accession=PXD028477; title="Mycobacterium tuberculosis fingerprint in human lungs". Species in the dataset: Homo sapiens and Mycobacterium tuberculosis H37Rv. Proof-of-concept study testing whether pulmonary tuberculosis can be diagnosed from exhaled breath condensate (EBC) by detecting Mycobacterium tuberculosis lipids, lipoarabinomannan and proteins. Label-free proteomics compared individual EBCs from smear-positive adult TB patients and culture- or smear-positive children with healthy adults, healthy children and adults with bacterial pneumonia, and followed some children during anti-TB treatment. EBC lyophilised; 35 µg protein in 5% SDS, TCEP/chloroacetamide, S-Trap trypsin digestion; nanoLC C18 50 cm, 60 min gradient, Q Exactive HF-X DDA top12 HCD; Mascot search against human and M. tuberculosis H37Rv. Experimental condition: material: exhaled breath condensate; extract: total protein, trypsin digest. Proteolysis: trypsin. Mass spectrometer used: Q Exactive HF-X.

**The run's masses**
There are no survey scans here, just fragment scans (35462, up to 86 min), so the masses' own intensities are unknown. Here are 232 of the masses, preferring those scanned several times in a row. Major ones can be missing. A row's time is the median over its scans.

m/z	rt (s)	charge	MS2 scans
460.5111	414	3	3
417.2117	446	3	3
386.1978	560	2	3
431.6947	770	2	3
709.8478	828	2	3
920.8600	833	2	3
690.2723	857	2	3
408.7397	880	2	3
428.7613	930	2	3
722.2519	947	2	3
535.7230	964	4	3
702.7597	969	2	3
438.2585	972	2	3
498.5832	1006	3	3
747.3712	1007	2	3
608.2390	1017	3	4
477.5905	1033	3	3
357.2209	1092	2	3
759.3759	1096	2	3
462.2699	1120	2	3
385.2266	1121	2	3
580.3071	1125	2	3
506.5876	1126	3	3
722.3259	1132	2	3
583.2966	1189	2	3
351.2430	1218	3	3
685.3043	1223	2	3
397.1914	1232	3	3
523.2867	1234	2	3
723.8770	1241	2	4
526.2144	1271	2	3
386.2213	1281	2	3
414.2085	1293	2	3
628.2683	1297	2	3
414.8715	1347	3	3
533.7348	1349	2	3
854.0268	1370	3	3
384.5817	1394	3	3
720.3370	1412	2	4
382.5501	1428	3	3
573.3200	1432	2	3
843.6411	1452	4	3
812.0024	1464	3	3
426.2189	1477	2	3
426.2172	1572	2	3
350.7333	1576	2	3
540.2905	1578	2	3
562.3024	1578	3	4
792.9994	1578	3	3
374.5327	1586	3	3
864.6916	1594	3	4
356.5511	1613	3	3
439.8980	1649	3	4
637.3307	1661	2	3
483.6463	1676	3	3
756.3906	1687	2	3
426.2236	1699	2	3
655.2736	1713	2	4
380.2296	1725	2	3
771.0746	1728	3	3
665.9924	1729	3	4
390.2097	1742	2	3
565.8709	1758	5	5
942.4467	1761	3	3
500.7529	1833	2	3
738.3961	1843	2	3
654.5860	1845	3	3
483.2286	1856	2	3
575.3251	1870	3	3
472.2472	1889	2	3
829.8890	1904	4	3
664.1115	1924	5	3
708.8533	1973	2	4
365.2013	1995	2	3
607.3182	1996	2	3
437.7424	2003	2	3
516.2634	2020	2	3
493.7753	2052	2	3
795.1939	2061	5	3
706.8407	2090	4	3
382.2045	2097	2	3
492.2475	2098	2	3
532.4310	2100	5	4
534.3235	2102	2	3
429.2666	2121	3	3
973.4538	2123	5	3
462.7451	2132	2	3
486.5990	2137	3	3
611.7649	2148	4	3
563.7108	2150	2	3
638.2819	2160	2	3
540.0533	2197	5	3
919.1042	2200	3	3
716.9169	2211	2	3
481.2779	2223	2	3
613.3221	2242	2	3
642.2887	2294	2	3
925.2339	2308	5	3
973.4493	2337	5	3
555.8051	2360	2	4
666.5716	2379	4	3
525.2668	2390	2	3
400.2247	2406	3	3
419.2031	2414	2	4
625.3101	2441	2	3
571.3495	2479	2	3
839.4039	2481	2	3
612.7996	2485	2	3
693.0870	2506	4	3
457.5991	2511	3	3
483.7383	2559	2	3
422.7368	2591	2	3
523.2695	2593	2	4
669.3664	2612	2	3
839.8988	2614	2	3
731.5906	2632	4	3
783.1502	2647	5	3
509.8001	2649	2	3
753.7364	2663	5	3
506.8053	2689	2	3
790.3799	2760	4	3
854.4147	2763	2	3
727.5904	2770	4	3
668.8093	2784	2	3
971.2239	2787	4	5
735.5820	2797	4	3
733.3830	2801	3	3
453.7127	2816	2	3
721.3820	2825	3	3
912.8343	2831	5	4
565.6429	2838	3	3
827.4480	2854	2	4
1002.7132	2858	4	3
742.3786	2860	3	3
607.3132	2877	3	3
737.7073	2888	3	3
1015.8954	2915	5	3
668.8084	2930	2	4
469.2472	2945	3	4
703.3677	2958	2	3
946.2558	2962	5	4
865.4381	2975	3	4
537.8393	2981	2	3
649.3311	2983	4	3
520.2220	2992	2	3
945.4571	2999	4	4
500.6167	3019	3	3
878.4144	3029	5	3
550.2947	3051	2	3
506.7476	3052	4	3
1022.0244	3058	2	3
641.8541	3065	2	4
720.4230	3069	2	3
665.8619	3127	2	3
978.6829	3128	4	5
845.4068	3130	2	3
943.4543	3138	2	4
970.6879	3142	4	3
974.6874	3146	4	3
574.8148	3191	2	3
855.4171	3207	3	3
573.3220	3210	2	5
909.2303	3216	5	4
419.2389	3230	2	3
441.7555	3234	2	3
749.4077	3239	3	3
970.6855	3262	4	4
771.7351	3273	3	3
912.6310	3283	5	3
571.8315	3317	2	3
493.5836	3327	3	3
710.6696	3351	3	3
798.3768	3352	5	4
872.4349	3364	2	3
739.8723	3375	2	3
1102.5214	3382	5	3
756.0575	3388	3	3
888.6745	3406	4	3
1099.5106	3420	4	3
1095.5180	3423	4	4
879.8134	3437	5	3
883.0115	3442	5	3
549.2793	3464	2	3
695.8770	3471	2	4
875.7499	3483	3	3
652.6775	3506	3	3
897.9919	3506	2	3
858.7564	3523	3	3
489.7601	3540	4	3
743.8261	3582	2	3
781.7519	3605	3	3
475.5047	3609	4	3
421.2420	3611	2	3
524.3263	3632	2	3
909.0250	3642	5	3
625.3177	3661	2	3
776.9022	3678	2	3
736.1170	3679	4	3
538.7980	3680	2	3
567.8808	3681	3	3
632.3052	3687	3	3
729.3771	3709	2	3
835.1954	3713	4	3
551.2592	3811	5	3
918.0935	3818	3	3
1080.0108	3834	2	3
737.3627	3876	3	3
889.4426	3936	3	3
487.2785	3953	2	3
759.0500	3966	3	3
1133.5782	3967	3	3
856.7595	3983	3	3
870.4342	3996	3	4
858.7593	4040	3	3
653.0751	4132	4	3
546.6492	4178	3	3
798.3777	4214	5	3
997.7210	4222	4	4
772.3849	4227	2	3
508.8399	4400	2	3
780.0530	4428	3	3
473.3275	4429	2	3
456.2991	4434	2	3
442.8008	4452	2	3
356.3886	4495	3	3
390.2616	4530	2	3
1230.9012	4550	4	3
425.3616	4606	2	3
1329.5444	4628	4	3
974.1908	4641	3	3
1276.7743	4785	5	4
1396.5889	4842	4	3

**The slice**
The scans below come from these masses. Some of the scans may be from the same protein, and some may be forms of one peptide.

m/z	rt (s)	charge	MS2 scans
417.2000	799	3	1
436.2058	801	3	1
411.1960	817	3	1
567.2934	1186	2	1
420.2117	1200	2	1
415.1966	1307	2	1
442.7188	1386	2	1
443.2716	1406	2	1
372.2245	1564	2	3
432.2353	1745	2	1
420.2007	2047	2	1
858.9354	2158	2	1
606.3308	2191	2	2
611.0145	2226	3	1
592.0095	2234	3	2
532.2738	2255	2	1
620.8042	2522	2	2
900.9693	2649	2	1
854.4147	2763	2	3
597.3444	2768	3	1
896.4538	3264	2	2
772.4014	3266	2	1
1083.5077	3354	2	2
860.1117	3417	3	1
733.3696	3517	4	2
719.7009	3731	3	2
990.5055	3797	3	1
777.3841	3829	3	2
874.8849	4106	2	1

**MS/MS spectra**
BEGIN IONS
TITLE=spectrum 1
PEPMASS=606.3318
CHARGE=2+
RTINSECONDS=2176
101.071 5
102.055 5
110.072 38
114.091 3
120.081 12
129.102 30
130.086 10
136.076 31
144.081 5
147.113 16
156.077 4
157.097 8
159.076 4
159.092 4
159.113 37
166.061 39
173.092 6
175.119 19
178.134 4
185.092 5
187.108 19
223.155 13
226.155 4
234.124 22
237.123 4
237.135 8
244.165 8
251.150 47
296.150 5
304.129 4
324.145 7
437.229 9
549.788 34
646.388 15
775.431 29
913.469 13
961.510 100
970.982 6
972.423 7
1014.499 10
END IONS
Candidate sequences:
#1 IHWESASLLR, almost certain
Protein: Complement C3 (C3, P01024)
Peak identities: 175.119: y1, 646.388: y6, 775.431: y7, 961.510: y8, 549.788: y9++, 251.150: b2, 437.229: b3, 223.155: a2, 159.076: int SA, 296.150: int HW-CO, 324.145: int HW, 102.055: E immonium, 110.072: H immonium, 159.092: W immonium

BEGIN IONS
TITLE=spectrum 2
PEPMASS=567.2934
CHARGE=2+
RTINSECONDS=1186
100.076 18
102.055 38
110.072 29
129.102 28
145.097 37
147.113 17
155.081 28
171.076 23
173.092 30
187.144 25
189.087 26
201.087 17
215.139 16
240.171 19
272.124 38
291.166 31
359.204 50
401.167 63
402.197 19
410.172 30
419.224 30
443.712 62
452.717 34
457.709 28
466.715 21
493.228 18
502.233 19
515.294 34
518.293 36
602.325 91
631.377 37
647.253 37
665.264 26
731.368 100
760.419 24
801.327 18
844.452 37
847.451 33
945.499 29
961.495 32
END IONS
Candidate sequences:
#1 ATNSELVQSGK, almost certain
Protein: Keratin, type I cytoskeletal 14 (KRT14, P02533) (or a close relative)
Peak identities: 147.113: y1, 291.166: y3, 419.224: y4, 518.293: y5, 631.377: y6, 760.419: y7, 847.451: y8, 961.495: y9, 173.092: b2, 129.102: y1-H2O, 402.197: y4-NH3, 155.081: b2-H2O, 145.097: a2, 102.055: E immonium

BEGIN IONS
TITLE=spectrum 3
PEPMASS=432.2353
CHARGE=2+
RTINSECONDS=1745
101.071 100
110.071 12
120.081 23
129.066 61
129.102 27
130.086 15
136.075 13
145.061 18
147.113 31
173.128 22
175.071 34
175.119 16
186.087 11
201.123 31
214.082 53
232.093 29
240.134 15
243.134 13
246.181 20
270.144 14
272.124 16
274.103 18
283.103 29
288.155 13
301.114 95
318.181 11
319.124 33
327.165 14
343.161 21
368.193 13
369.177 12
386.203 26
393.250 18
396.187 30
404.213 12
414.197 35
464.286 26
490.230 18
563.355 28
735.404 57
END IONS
Candidate sequences:
#1 GAGDVAFVK, almost certain
Peak identities: 147.113: y1, 246.181: y2, 393.250: y3, 464.286: y4, 563.355: y5, 735.404: y7, 129.066: b2, 186.087: b3, 301.114: b4, 129.102: y1-H2O, 130.086: y1-NH3, 283.103: b4-H2O, 101.071: a2, 272.124: int GDV, 318.181: int VAF, 343.161: int AGDV, 120.081: F immonium

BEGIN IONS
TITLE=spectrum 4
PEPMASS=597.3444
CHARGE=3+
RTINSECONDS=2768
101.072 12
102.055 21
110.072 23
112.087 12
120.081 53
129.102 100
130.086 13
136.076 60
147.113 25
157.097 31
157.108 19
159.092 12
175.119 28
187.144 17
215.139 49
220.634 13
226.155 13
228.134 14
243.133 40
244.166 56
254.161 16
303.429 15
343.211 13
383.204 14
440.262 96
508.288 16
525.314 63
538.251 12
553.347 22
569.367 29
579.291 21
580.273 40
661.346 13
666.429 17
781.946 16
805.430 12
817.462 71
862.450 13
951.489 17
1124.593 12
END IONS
Candidate sequences:
#1 GVALH(+15.99)RPDVYLLPPAR, about even
#2 GVALHRP(+15.99)DVYLLPPAR, less likely
Same sequence; the site is what is uncertain.
Protein: Immunoglobulin heavy constant mu (IGHM, P01871) (or a close relative), if the peptide is right
Peak identities (top candidate): 175.119: y1, 343.211: y3, 440.262: y4, 220.634: y4++, 553.347: y5, 666.429: y6, 781.946: y13++, 817.462: y14++, 157.097: b2, 228.134: b3, 862.450: b8, 1124.593: b10, 157.108: y1-H2O, 129.102: a2, 254.161: int RP, 110.072: H immonium, 112.087: R-NH3 immonium, 136.076: Y immonium

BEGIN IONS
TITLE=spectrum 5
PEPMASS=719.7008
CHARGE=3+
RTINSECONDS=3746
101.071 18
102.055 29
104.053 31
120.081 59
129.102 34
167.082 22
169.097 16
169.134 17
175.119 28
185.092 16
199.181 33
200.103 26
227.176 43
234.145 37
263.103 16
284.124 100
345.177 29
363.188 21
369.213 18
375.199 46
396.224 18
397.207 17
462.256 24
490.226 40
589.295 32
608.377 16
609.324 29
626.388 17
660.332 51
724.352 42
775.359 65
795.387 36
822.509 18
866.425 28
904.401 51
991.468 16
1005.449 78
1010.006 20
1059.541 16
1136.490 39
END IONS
Candidate sequences:
#1 ILLQGTPVAQMTEDAVDAER, almost certain
Protein: Complement C3 (C3, P01024)
Peak identities: 175.119: y1, 375.199: y3, 490.226: y4, 589.295: y5, 660.332: y6, 775.359: y7, 904.401: y8, 1005.449: y9, 1136.490: y10, 227.176: b2, 626.388: b6, 822.509: b8, 608.377: b6-H2O, 199.181: a2, 200.103: int AQ, 369.213: int TPVA, 396.224: int PVAQ, 101.071: Q immonium, 102.055: E immonium, 104.053: M immonium

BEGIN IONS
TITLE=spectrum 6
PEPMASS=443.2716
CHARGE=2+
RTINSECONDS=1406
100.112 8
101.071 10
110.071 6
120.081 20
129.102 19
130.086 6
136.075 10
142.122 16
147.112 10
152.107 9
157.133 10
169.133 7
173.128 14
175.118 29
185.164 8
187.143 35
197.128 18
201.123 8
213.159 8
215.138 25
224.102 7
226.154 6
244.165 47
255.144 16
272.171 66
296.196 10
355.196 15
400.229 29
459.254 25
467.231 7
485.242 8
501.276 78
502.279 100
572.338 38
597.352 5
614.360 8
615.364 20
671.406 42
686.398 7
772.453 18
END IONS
Candidate sequences:
#1 TLVISQPK, almost certain
Protein: Tyrosine-protein phosphatase non-receptor type 13 (PTPN13, Q12923)
Peak identities: 147.112: y1, 244.165: y2, 459.254: y4, 572.338: y5, 671.406: y6, 215.138: b2, 129.102: y1-H2O, 130.086: y1-NH3, 226.154: y2-H2O, 355.196: y3-NH3, 197.128: b2-H2O, 296.196: b3-H2O, 187.143: a2, 101.071: Q immonium

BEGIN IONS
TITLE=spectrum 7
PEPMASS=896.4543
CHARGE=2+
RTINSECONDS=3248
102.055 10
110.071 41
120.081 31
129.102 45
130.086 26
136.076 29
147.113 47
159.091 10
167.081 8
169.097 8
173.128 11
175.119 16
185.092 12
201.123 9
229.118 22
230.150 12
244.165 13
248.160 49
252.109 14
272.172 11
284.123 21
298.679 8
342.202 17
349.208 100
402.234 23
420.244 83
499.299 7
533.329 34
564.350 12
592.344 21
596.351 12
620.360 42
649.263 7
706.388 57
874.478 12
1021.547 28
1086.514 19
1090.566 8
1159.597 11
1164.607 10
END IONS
Candidate sequences:
#1 VELLHNPAFC(+47.98)SLATTK, highly likely
Protein: Complement C3 (C3, P01024)
Peak identities: 147.113: y1, 248.160: y2, 349.208: y3, 420.244: y4, 533.329: y5, 620.360: y6, 1086.514: y10, 229.118: b2, 342.202: b3, 592.344: b5, 706.388: b6, 874.478: b8, 1021.547: b9, 129.102: y1-H2O, 130.086: y1-NH3, 230.150: y2-H2O, 402.234: y4-H2O, 201.123: a2, 564.350: a5, 169.097: int PA, 252.109: int HN, 102.055: E immonium, 110.071: H immonium, 120.081: F immonium

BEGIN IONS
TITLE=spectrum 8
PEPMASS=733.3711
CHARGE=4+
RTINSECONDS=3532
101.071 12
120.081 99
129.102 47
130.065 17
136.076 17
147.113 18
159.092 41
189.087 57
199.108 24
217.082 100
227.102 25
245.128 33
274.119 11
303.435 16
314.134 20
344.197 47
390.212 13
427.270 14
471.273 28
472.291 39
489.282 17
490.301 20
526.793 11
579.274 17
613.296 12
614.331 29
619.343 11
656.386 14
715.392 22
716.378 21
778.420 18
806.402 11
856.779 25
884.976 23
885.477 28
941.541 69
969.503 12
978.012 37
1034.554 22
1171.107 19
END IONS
Candidate sequences:
#1 SEFPESWLWNVEDLKEPPKNGISTK, highly likely
Protein: Complement C3 (C3, P01024)
Peak identities: 147.113: y1, 619.343: y6, 941.541: y9, 471.273: y9++, 656.386: y12++, 778.420: y14++, 884.976: y16++, 978.012: y17++, 1034.554: y18++, 1171.107: y20++, 217.082: b2, 129.102: y1-H2O, 159.092: y3-H2O++, 526.793: y10-H2O++, 969.503: y17-NH3++, 189.087: a2, 199.108: int PE-CO, 227.102: int PE, 245.128: int FP, 274.119: int SW, 314.134: int PES, 613.296: int PESWL, 120.081: F immonium, 885.477: y16++ iso1

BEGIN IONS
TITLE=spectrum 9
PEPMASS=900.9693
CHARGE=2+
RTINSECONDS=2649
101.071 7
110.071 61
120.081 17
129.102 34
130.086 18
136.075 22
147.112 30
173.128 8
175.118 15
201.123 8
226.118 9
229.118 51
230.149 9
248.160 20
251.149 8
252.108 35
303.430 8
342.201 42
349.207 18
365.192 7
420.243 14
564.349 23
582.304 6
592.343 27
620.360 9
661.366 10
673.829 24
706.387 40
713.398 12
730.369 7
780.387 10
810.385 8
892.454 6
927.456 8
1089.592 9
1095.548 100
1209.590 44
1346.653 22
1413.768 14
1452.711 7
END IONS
Relative to scan 7, the neutral mass is about 9.03 Da heavier. The peaks in common include scan 7's b3, b5, b6, y1, y2, y3, y4 and y6. Moved by the same mass: scan 7's y10 to 1095.548.
Candidate sequences:
#1 VELLHNPAFC(+57.02)SLATTK, almost certain
Protein: Complement C3 (C3, P01024)
Peak identities: 147.112: y1, 248.160: y2, 349.207: y3, 420.243: y4, 620.360: y6, 780.387: y7, 927.456: y8, 1095.548: y10, 1209.590: y11, 1346.653: y12, 673.829: y12++, 730.369: y13++, 229.118: b2, 342.201: b3, 592.343: b5, 706.387: b6, 129.102: y1-H2O, 130.086: y1-NH3, 230.149: y2-H2O, 201.123: a2, 564.349: a5, 892.454: prec-NH3++, 251.149: int LH, 252.108: int HN, 365.192: int LHN, 110.071: H immonium, 120.081: F immonium

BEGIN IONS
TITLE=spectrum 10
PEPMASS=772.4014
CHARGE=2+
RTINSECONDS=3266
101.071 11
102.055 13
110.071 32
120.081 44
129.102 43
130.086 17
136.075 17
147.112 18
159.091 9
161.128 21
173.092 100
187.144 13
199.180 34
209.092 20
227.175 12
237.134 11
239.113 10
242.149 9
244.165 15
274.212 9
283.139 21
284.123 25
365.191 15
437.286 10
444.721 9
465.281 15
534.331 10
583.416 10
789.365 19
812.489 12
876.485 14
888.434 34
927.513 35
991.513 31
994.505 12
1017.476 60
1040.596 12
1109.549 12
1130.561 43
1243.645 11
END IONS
Candidate sequences:
#1 VHQYFNVELIQPG, almost certain
Protein: Complement C3 (C3, P01024)
Peak identities: 173.092: y2, 237.134: b2, 365.191: b3, 789.365: b6, 888.434: b7, 444.721: b7++, 1017.476: b8, 1130.561: b9, 1243.645: b10, 283.139: y3-H2O, 284.123: y3-NH3, 199.180: int LI-CO, 227.175: int LI, 242.149: int IQ, 101.071: Q immonium, 102.055: E immonium, 110.071: H immonium, 120.081: F immonium, 136.075: Y immonium

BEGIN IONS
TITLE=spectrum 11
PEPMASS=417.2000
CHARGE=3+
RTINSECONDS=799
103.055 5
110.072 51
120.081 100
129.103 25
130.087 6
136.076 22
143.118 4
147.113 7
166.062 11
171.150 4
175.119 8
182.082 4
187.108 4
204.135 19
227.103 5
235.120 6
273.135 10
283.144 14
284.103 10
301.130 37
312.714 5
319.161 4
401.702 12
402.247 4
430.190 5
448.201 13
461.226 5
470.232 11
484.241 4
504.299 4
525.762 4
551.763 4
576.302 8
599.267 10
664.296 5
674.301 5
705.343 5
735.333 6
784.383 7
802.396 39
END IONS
Candidate sequences:
#1 FYHPEKEDGK, almost certain
Protein: Complement C3 (C3, P01024)
Peak identities: 147.113: y1, 204.135: y2, 319.161: y3, 576.302: y5, 705.343: y6, 470.232: y8++, 551.763: y9++, 448.201: b3, 674.301: b5, 802.396: b6, 401.702: b6++, 129.103: y1-H2O, 130.087: y1-NH3, 187.108: y2-NH3, 461.226: y8-H2O++, 430.190: b3-H2O, 784.383: b6-H2O, 283.144: a2, 227.103: int PE, 235.120: int HP, 273.135: int YH-CO, 301.130: int YH, 484.241: int PEKE, 599.267: int PEKED, 110.072: H immonium, 120.081: F immonium, 136.076: Y immonium

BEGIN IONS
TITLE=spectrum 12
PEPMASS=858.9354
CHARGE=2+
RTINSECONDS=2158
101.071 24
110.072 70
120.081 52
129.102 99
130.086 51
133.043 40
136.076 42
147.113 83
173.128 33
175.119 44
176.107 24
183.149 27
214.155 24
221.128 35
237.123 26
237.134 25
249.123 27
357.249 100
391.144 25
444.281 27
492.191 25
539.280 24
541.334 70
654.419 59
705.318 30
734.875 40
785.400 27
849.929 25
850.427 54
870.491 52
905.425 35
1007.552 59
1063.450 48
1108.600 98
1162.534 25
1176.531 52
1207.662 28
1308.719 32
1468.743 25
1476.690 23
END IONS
Candidate sequences:
#1 FTC(+57.02)TVTHTDLPSPLK, almost certain
Protein: Immunoglobulin heavy constant mu (IGHM, P01871) (or a close relative)
Peak identities: 147.113: y1, 357.249: y3, 444.281: y4, 541.334: y5, 654.419: y6, 870.491: y8, 1007.552: y9, 1108.600: y10, 1207.662: y11, 1308.719: y12, 1468.743: y13, 734.875: y13++, 785.400: y14++, 249.123: b2, 1063.450: b9, 1176.531: b10, 129.102: y1-H2O, 130.086: y1-NH3, 391.144: b3-H2O, 492.191: b4-H2O, 221.128: a2, 849.929: prec-H2O++, 850.427: prec-NH3++, 110.072: H immonium, 120.081: F immonium, 133.043: C(cam) immonium

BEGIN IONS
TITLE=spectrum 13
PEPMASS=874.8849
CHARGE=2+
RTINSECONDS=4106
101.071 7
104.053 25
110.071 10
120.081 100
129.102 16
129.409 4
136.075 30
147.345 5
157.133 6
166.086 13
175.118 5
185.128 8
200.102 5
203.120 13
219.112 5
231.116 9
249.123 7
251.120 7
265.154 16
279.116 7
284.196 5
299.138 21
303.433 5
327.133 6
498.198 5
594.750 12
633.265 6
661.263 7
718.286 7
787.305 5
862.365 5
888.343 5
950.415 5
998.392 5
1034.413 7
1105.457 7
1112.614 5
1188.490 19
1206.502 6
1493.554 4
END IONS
Candidate sequences:
#1 YYGGGYGSTQATFMVF, almost certain
Protein: Complement C3 (C3, P01024)
Peak identities: 166.086: y1, 265.154: y2, 327.133: b2, 498.198: b5, 661.263: b6, 718.286: b7, 1034.413: b10, 1105.457: b11, 1206.502: b12, 787.305: b8-H2O, 888.343: b9-H2O, 1188.490: b12-H2O, 299.138: a2, 633.265: a6, 200.102: int QA, 203.120: int MV-CO, 231.116: int MV, 249.123: int TF, 251.120: int FM-CO, 279.116: int FM, 101.071: Q immonium, 104.053: M immonium, 120.081: F immonium, 136.075: Y immonium

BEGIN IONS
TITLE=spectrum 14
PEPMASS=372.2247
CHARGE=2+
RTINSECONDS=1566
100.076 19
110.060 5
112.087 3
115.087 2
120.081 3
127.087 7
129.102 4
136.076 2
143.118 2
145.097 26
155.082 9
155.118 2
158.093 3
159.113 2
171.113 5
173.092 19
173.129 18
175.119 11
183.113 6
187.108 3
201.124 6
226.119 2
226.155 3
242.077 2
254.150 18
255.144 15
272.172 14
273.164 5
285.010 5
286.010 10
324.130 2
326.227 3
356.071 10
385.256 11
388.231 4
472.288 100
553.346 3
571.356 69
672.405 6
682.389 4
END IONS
Candidate sequences: no peptide assigned

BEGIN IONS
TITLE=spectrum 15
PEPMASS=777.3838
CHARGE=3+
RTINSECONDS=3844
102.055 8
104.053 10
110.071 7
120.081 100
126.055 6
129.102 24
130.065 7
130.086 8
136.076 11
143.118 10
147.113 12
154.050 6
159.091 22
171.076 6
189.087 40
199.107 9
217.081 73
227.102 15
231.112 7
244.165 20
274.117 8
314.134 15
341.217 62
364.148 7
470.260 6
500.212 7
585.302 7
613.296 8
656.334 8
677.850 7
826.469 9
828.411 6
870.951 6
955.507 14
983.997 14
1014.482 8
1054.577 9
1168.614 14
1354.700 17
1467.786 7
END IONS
Relative to scan 8, the neutral mass is about 600.33 Da lighter. Shared peaks include scan 8's b2 and y1. Shifted by that mass, divided by the ion's charge: scan 8's y9 to 341.217 (y3 here), y17++ to 677.850 (y11++ here), y20++ to 870.951 (y14++ here).
Candidate sequences:
#1 SEFPESWLWNVEDLKEPPK, almost certain
Protein: Complement C3 (C3, P01024)
Peak identities: 147.113: y1, 244.165: y2, 341.217: y3, 470.260: y4, 826.469: y7, 955.507: y8, 1054.577: y9, 1168.614: y10, 1354.700: y11, 677.850: y11++, 1467.786: y12, 870.951: y14++, 983.997: y16++, 656.334: y16+++, 217.081: b2, 364.148: b3, 129.102: y1-H2O, 130.086: y1-NH3, 189.087: a2, 199.107: int PE-CO, 227.102: int PE, 274.117: int SW, 314.134: int PES, 500.212: int PESW, 613.296: int PESWL, 102.055: E immonium, 120.081: F immonium, 159.091: W immonium

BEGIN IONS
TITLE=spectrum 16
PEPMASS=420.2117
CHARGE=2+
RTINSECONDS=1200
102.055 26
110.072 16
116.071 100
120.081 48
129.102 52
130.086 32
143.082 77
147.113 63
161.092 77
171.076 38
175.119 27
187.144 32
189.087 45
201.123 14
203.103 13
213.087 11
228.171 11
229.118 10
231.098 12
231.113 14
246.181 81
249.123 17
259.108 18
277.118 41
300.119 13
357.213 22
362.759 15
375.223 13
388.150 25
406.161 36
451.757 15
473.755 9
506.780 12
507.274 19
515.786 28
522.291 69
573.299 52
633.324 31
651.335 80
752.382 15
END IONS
Candidate sequences:
#1 STEFEVK, almost certain
Protein: Complement C3 (C3, P01024)
Peak identities: 147.113: y1, 246.181: y2, 375.223: y3, 522.291: y4, 651.335: y5, 752.382: y6, 189.087: b2, 129.102: y1-H2O, 130.086: y1-NH3, 228.171: y2-H2O, 357.213: y3-H2O, 633.324: y5-H2O, 171.076: b2-H2O, 300.119: b3-H2O, 161.092: a2, 201.123: int EV-CO, 203.103: int TE-CO, 213.087: int TE-H2O, 229.118: int EV, 231.098: int TE, 249.123: int EF-CO, 259.108: int EF-H2O, 277.118: int EF, 388.150: int EFE-H2O, 406.161: int EFE, 102.055: E immonium, 120.081: F immonium

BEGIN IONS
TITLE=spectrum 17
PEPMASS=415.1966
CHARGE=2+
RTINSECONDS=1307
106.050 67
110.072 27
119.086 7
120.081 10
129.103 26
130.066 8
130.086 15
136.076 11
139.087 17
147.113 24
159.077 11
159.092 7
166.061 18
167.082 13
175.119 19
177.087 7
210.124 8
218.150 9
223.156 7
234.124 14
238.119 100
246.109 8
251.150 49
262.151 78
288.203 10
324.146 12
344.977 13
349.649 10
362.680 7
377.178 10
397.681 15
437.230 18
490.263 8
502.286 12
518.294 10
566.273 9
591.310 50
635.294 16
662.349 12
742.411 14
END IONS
Candidate sequences:
#1 IHWESAS, almost certain
Protein: Complement C3 (C3, P01024)
Peak identities: 106.050: y1, 177.087: y2, 251.150: b2, 437.230: b3, 566.273: b4, 159.077: y2-H2O, 246.109: y3-H2O, 349.649: y6-H2O++, 635.294: b5-H2O, 223.156: a2, 110.072: H immonium, 159.092: W immonium

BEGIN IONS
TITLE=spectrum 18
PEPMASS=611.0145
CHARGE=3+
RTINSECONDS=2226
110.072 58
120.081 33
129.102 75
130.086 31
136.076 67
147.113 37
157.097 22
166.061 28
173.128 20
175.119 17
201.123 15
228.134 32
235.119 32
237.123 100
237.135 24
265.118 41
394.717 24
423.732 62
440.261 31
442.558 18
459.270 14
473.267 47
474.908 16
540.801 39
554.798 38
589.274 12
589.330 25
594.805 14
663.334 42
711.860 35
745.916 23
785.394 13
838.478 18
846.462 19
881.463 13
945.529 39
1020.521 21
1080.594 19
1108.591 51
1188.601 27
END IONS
Candidate sequences: no peptide assigned

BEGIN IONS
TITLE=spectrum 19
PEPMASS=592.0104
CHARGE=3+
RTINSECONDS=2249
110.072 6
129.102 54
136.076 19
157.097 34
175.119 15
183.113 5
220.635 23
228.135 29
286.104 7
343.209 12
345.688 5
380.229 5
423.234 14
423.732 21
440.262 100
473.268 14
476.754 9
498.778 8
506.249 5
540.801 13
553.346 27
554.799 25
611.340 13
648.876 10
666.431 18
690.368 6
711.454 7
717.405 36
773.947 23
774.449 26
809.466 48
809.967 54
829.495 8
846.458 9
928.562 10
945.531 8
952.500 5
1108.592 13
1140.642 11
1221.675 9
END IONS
Candidate sequences:
#1 GVALHRPDVYLLPPAR, almost certain
Protein: Immunoglobulin heavy constant mu (IGHM, P01871) (or a close relative)
Peak identities: 175.119: y1, 343.209: y3, 440.262: y4, 220.635: y4++, 553.346: y5, 666.431: y6, 829.495: y7, 928.562: y8, 1140.642: y10, 648.876: y11++, 717.405: y12++, 773.947: y13++, 809.466: y14++, 157.097: b2, 228.135: b3, 846.458: b8, 423.732: b8++, 945.531: b9, 473.268: b9++, 1108.592: b10, 554.799: b10++, 1221.675: b11, 611.340: b11++, 423.234: y4-NH3, 129.102: a2, 506.249: int HRPD, 110.072: H immonium, 136.076: Y immonium, 774.449: y13++ iso1, 809.967: y14++ iso1

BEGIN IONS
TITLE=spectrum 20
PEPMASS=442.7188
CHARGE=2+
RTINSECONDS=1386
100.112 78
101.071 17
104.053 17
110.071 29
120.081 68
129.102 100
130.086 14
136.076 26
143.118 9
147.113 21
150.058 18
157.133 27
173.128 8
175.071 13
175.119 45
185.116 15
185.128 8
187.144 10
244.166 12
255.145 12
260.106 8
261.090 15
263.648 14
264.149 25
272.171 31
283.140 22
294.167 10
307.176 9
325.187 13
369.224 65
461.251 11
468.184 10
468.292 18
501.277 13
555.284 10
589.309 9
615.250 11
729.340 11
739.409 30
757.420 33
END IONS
Candidate sequences:
#1 QPVPGQQM, about even
Protein: Complement C3 (C3, P01024), if the peptide is right
Peak identities: 150.058: y1, 325.187: b3, 260.106: y2-H2O, 261.090: y2-NH3, 307.176: b3-H2O, 461.251: b5-H2O, 589.309: b6-H2O, 101.071: a1, 104.053: M immonium

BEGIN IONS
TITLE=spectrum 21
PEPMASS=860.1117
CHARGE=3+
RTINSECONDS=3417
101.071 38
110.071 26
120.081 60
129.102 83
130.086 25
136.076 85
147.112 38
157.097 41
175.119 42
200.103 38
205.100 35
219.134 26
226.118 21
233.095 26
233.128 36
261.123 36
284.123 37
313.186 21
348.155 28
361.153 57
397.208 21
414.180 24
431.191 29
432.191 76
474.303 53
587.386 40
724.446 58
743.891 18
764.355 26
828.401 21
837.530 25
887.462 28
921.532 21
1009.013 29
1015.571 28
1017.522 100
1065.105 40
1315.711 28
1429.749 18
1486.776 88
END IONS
Candidate sequences:
#1 TMQALPYSTVGNSNNYLHLSVLR, almost certain
Protein: Complement C3 (C3, P01024)
Peak identities: 175.119: y1, 474.303: y4, 587.386: y5, 724.446: y6, 837.530: y7, 1315.711: y11, 1429.749: y12, 1486.776: y13, 743.891: y13++, 887.462: y16++, 1017.522: y18++, 233.095: b2, 361.153: b3, 432.191: b4, 1009.013: y18-NH3++, 414.180: b4-H2O, 205.100: a2, 129.102: int VG-CO, 157.097: int VG, 200.103: int QA, 233.128: int PY-CO, 261.123: int PY, 313.186: int QAL, 348.155: int PYS, 101.071: Q immonium, 110.071: H immonium, 136.076: Y immonium

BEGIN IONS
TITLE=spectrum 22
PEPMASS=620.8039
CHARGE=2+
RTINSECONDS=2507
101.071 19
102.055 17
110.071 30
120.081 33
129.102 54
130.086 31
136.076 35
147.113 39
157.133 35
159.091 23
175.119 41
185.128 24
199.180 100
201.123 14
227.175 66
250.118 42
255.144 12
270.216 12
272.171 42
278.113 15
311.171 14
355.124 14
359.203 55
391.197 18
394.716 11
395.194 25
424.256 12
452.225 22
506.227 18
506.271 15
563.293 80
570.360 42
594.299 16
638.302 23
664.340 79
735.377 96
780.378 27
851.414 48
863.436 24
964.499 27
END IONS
Candidate sequences:
#1 LIC(+47.98)QATGFSPR, highly likely
Protein: Immunoglobulin heavy constant mu (IGHM, P01871) (or a close relative)
Peak identities: 175.119: y1, 272.171: y2, 359.203: y3, 506.271: y4, 563.293: y5, 664.340: y6, 735.377: y7, 863.436: y8, 227.175: b2, 506.227: b4, 255.144: y2-NH3, 199.180: a2, 101.071: Q immonium, 120.081: F immonium

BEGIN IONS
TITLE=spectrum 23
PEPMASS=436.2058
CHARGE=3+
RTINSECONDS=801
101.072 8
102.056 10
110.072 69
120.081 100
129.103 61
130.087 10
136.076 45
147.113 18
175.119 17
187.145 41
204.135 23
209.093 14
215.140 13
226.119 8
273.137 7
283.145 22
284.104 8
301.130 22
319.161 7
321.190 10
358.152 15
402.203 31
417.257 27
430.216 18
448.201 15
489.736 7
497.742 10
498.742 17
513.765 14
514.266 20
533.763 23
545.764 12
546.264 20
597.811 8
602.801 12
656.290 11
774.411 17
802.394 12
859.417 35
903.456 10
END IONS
Candidate sequences:
#1 FYHPEK(+57.02)EDGK, about even
#2 FYHPEKE(+57.02)DGK, less likely
Same sequence; the site is what is uncertain.
Protein: Complement C3 (C3, P01024), if the peptide is right
Peak identities (top candidate): 147.113: y1, 204.135: y2, 319.161: y3, 498.742: y8++, 448.201: b3, 859.417: b6, 430.216: b6++, 129.103: y1-H2O, 130.087: y1-NH3, 489.736: y8-H2O++, 656.290: b5-H2O, 283.145: a2, 273.137: int YH-CO, 301.130: int YH, 102.056: E immonium, 110.072: H immonium, 120.081: F immonium, 136.076: Y immonium

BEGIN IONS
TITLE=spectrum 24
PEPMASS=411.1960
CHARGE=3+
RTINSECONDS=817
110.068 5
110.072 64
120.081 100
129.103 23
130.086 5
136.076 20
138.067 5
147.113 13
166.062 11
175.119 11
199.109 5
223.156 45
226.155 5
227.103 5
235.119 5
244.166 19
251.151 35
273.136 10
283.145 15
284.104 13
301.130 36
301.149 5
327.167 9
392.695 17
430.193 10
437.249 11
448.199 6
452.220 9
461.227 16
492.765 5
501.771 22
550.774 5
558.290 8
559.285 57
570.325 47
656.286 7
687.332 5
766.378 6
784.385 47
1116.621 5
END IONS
Against scan 11, this peptide measures about 18.01 Da lighter. The peaks in common include that scan's b3 and y1. Shifted by that mass, divided by the ion's charge: that scan's y3 to 301.149, y5 to 558.290, y6 to 687.332, y8++ to 461.227.
Candidate sequences:
#1 FYHPEKED(-18.01)GK, more likely than not
#2 FYHPEKE(-18.01)DGK, less likely
Same sequence; the site is what is uncertain.
Protein: Complement C3 (C3, P01024)
Peak identities (top candidate): 147.113: y1, 301.149: y3, 430.193: y4, 558.290: y5, 687.332: y6, 784.385: y7, 392.695: y7++, 461.227: y8++, 448.199: b3, 129.103: y1-H2O, 130.086: y1-NH3, 766.378: y7-H2O, 452.220: y8-H2O++, 656.286: b5-H2O, 283.145: a2, 199.109: int PE-CO, 227.103: int PE, 235.119: int HP, 273.136: int YH-CO, 301.130: int YH, 110.072: H immonium, 120.081: F immonium, 136.076: Y immonium

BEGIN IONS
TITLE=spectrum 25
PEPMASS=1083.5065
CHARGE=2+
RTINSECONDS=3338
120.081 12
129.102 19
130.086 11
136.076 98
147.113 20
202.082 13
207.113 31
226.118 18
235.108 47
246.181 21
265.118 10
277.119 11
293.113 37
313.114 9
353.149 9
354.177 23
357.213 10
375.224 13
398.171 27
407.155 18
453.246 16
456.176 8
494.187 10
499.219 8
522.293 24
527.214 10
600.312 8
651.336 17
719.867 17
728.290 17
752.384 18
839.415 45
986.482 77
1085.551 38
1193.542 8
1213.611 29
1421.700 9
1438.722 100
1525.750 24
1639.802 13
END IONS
Compared with scan 16, the neutral mass is about 1326.59 Da heavier. Recurring here: that scan's y1, y2, y3, y4, y5 and y6.
Candidate sequences:
#1 AYYENSPQQVFSTEFEVK, almost certain
Protein: Complement C3 (C3, P01024)
Peak identities: 147.113: y1, 246.181: y2, 375.224: y3, 522.293: y4, 651.336: y5, 752.384: y6, 839.415: y7, 986.482: y8, 1085.551: y9, 1213.611: y10, 1438.722: y12, 719.867: y12++, 1525.750: y13, 1639.802: y14, 235.108: b2, 398.171: b3, 527.214: b4, 728.290: b6, 129.102: y1-H2O, 130.086: y1-NH3, 357.213: y3-H2O, 1421.700: y12-NH3, 207.113: a2, 499.219: a4, 202.082: int NS, 226.118: int PQ, 265.118: int YE-CO, 277.119: int EF, 293.113: int YE, 354.177: int PQQ, 407.155: int YEN, 453.246: int PQQV, 456.176: int YYE, 494.187: int YENS, 600.312: int PQQVF, 120.081: F immonium, 136.076: Y immonium

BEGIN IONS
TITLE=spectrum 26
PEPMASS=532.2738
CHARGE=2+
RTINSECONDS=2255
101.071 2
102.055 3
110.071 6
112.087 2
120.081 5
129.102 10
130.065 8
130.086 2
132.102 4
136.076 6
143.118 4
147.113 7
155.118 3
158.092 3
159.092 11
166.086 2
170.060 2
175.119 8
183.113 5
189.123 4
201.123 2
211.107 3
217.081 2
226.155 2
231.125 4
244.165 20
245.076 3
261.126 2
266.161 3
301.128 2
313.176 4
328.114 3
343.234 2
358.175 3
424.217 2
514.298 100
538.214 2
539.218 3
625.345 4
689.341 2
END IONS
Candidate sequences:
#1 KHYLM(+15.99)WGL, more likely than not
Protein: Complement C3 (C3, P01024), if the peptide is right
Peak identities: 132.102: y1, 189.123: y2, 266.161: b2, 689.341: b5, 625.345: b5-CH4SO, 110.071: H immonium, 136.076: Y immonium, 159.092: W immonium

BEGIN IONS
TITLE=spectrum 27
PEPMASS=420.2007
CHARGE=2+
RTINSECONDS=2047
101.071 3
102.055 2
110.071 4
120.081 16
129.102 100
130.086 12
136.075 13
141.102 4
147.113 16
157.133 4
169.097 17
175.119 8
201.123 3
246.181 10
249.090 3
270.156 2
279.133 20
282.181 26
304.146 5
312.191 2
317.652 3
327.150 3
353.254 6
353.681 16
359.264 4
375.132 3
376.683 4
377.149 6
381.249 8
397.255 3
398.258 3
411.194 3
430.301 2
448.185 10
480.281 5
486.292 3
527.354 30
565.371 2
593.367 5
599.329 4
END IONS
Candidate sequences:
#1 TM(+15.99)QALPY, about even
Protein: Complement C3 (C3, P01024), if the peptide is right
Peak identities: 279.133: y2, 249.090: b2, 377.149: b3, 448.185: b4, 411.194: prec-H2O++, 101.071: Q immonium, 136.075: Y immonium

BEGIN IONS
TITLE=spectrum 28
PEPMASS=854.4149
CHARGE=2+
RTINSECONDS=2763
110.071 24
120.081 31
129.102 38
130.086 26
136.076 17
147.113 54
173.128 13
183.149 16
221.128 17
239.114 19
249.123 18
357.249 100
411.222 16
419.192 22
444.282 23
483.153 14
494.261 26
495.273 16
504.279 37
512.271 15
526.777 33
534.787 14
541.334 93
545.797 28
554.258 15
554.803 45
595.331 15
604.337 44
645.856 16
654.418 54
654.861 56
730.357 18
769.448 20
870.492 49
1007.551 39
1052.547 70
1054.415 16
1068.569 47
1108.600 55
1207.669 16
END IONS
Relative to scan 12, the neutral mass is about 9.04 Da lighter. The peaks in common include that scan's y3, y4, y5, y6, y8, y9, y10 and y11. Shifted by that mass, divided by the ion's charge: scan 12's b9 to 1054.415, y13++ to 730.357.
Candidate sequences:
#1 FTC(+47.98)TVTHTDLPSPLK, highly likely
Protein: Immunoglobulin heavy constant mu (IGHM, P01871) (or a close relative)
Peak identities: 147.113: y1, 357.249: y3, 444.282: y4, 541.334: y5, 654.418: y6, 769.448: y7, 870.492: y8, 1007.551: y9, 504.279: y9++, 1108.600: y10, 554.803: y10++, 1207.669: y11, 604.337: y11++, 654.861: y12++, 730.357: y13++, 249.123: b2, 1054.415: b9, 129.102: y1-H2O, 130.086: y1-NH3, 495.273: y9-H2O++, 545.797: y10-H2O++, 595.331: y11-H2O++, 645.856: y12-H2O++, 483.153: b4-H2O, 221.128: a2, 239.114: int TH, 110.071: H immonium, 120.081: F immonium

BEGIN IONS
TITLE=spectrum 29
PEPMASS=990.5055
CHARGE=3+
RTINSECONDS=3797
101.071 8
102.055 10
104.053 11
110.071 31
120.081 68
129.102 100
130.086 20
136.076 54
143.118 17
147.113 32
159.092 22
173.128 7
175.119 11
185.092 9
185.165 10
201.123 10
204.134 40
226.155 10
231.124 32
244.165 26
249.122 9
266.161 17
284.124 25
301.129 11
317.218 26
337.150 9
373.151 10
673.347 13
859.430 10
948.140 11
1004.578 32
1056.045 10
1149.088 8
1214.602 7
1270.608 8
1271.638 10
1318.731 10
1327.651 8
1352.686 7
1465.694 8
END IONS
Candidate sequences:
#1 KHYLMWGLSSDFWGEKPNLSYIIGK, highly likely
Protein: Complement C3 (C3, P01024)
Peak identities: 147.113: y1, 204.134: y2, 317.218: y3, 1004.578: y9, 1318.731: y12, 1056.045: y19++, 1149.088: y20++, 1214.602: y21++, 1352.686: y23++, 266.161: b2, 673.347: b5, 859.430: b6, 1465.694: b12, 1270.608: b21++, 129.102: y1-H2O, 130.086: y1-NH3, 173.128: int LS-CO, 201.123: int LS, 226.155: int KP, 301.129: int HY, 373.151: int WGE, 102.055: E immonium, 104.053: M immonium, 110.071: H immonium, 120.081: F immonium, 136.076: Y immonium, 159.092: W immonium

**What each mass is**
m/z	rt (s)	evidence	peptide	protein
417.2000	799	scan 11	FYHPEKEDGK	C3
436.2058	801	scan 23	FYHPEK(+57.02)EDGK (only a guess)	C3, if the peptide is right
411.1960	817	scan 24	FYHPEKED(-18.01)GK (site uncertain)	C3
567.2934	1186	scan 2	ATNSELVQSGK	KRT14 (or a close relative)
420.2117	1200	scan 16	STEFEVK	C3
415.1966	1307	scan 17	IHWESAS	C3
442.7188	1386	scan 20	QPVPGQQM (only a guess)	C3, if the peptide is right
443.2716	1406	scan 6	TLVISQPK	PTPN13
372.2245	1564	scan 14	not assigned	-
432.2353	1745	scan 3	GAGDVAFVK	-
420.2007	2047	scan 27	TM(+15.99)QALPY (uncertain)	C3, if the peptide is right
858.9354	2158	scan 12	FTC(+57.02)TVTHTDLPSPLK	IGHM (or a close relative)
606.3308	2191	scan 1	IHWESASLLR	C3
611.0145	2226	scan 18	not assigned	-
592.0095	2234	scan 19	GVALHRPDVYLLPPAR	IGHM (or a close relative)
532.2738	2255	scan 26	KHYLM(+15.99)WGL (uncertain)	C3, if the peptide is right
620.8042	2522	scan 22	LIC(+47.98)QATGFSPR	IGHM (or a close relative)
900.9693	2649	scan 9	VELLHNPAFC(+57.02)SLATTK	C3
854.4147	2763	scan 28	FTC(+47.98)TVTHTDLPSPLK	IGHM (or a close relative)
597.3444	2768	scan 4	GVALH(+15.99)RPDVYLLPPAR (uncertain)	IGHM (or a close relative), if the peptide is right
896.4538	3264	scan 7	VELLHNPAFC(+47.98)SLATTK	C3
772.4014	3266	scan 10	VHQYFNVELIQPG	C3
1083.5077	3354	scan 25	AYYENSPQQVFSTEFEVK	C3
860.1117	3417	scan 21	TMQALPYSTVGNSNNYLHLSVLR	C3
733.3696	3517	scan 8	SEFPESWLWNVEDLKEPPKNGISTK	C3
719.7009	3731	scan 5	ILLQGTPVAQMTEDAVDAER	C3
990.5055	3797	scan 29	KHYLMWGLSSDFWGEKPNLSYIIGK	C3
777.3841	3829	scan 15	SEFPESWLWNVEDLKEPPK	C3
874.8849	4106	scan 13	YYGGGYGSTQATFMVF	C3

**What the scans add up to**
- Scans 1, 5, 7, 8, 9, 10, 11, 13, 15, 16, 17, 21, 24, 25 and 29: 13 peptides of Complement C3 (C3, P01024). These scans cover residues 208-225, 440-462, 765-789, 864-879, 980-999, 1261-1276, 1311-1320, 1463-1475, 1492-1501 and 1600-1624 of its 1663 residues. Scans 20, 23, 26 and 27 may belong here too.
- Scans 12, 19, 22 and 28: 3 peptides of Immunoglobulin heavy constant mu (IGHM, P01871). These scans cover residues 132-142, 301-315 and 323-338 of its 474 residues. Each could also come from a close relative. Scan 4 may belong here too.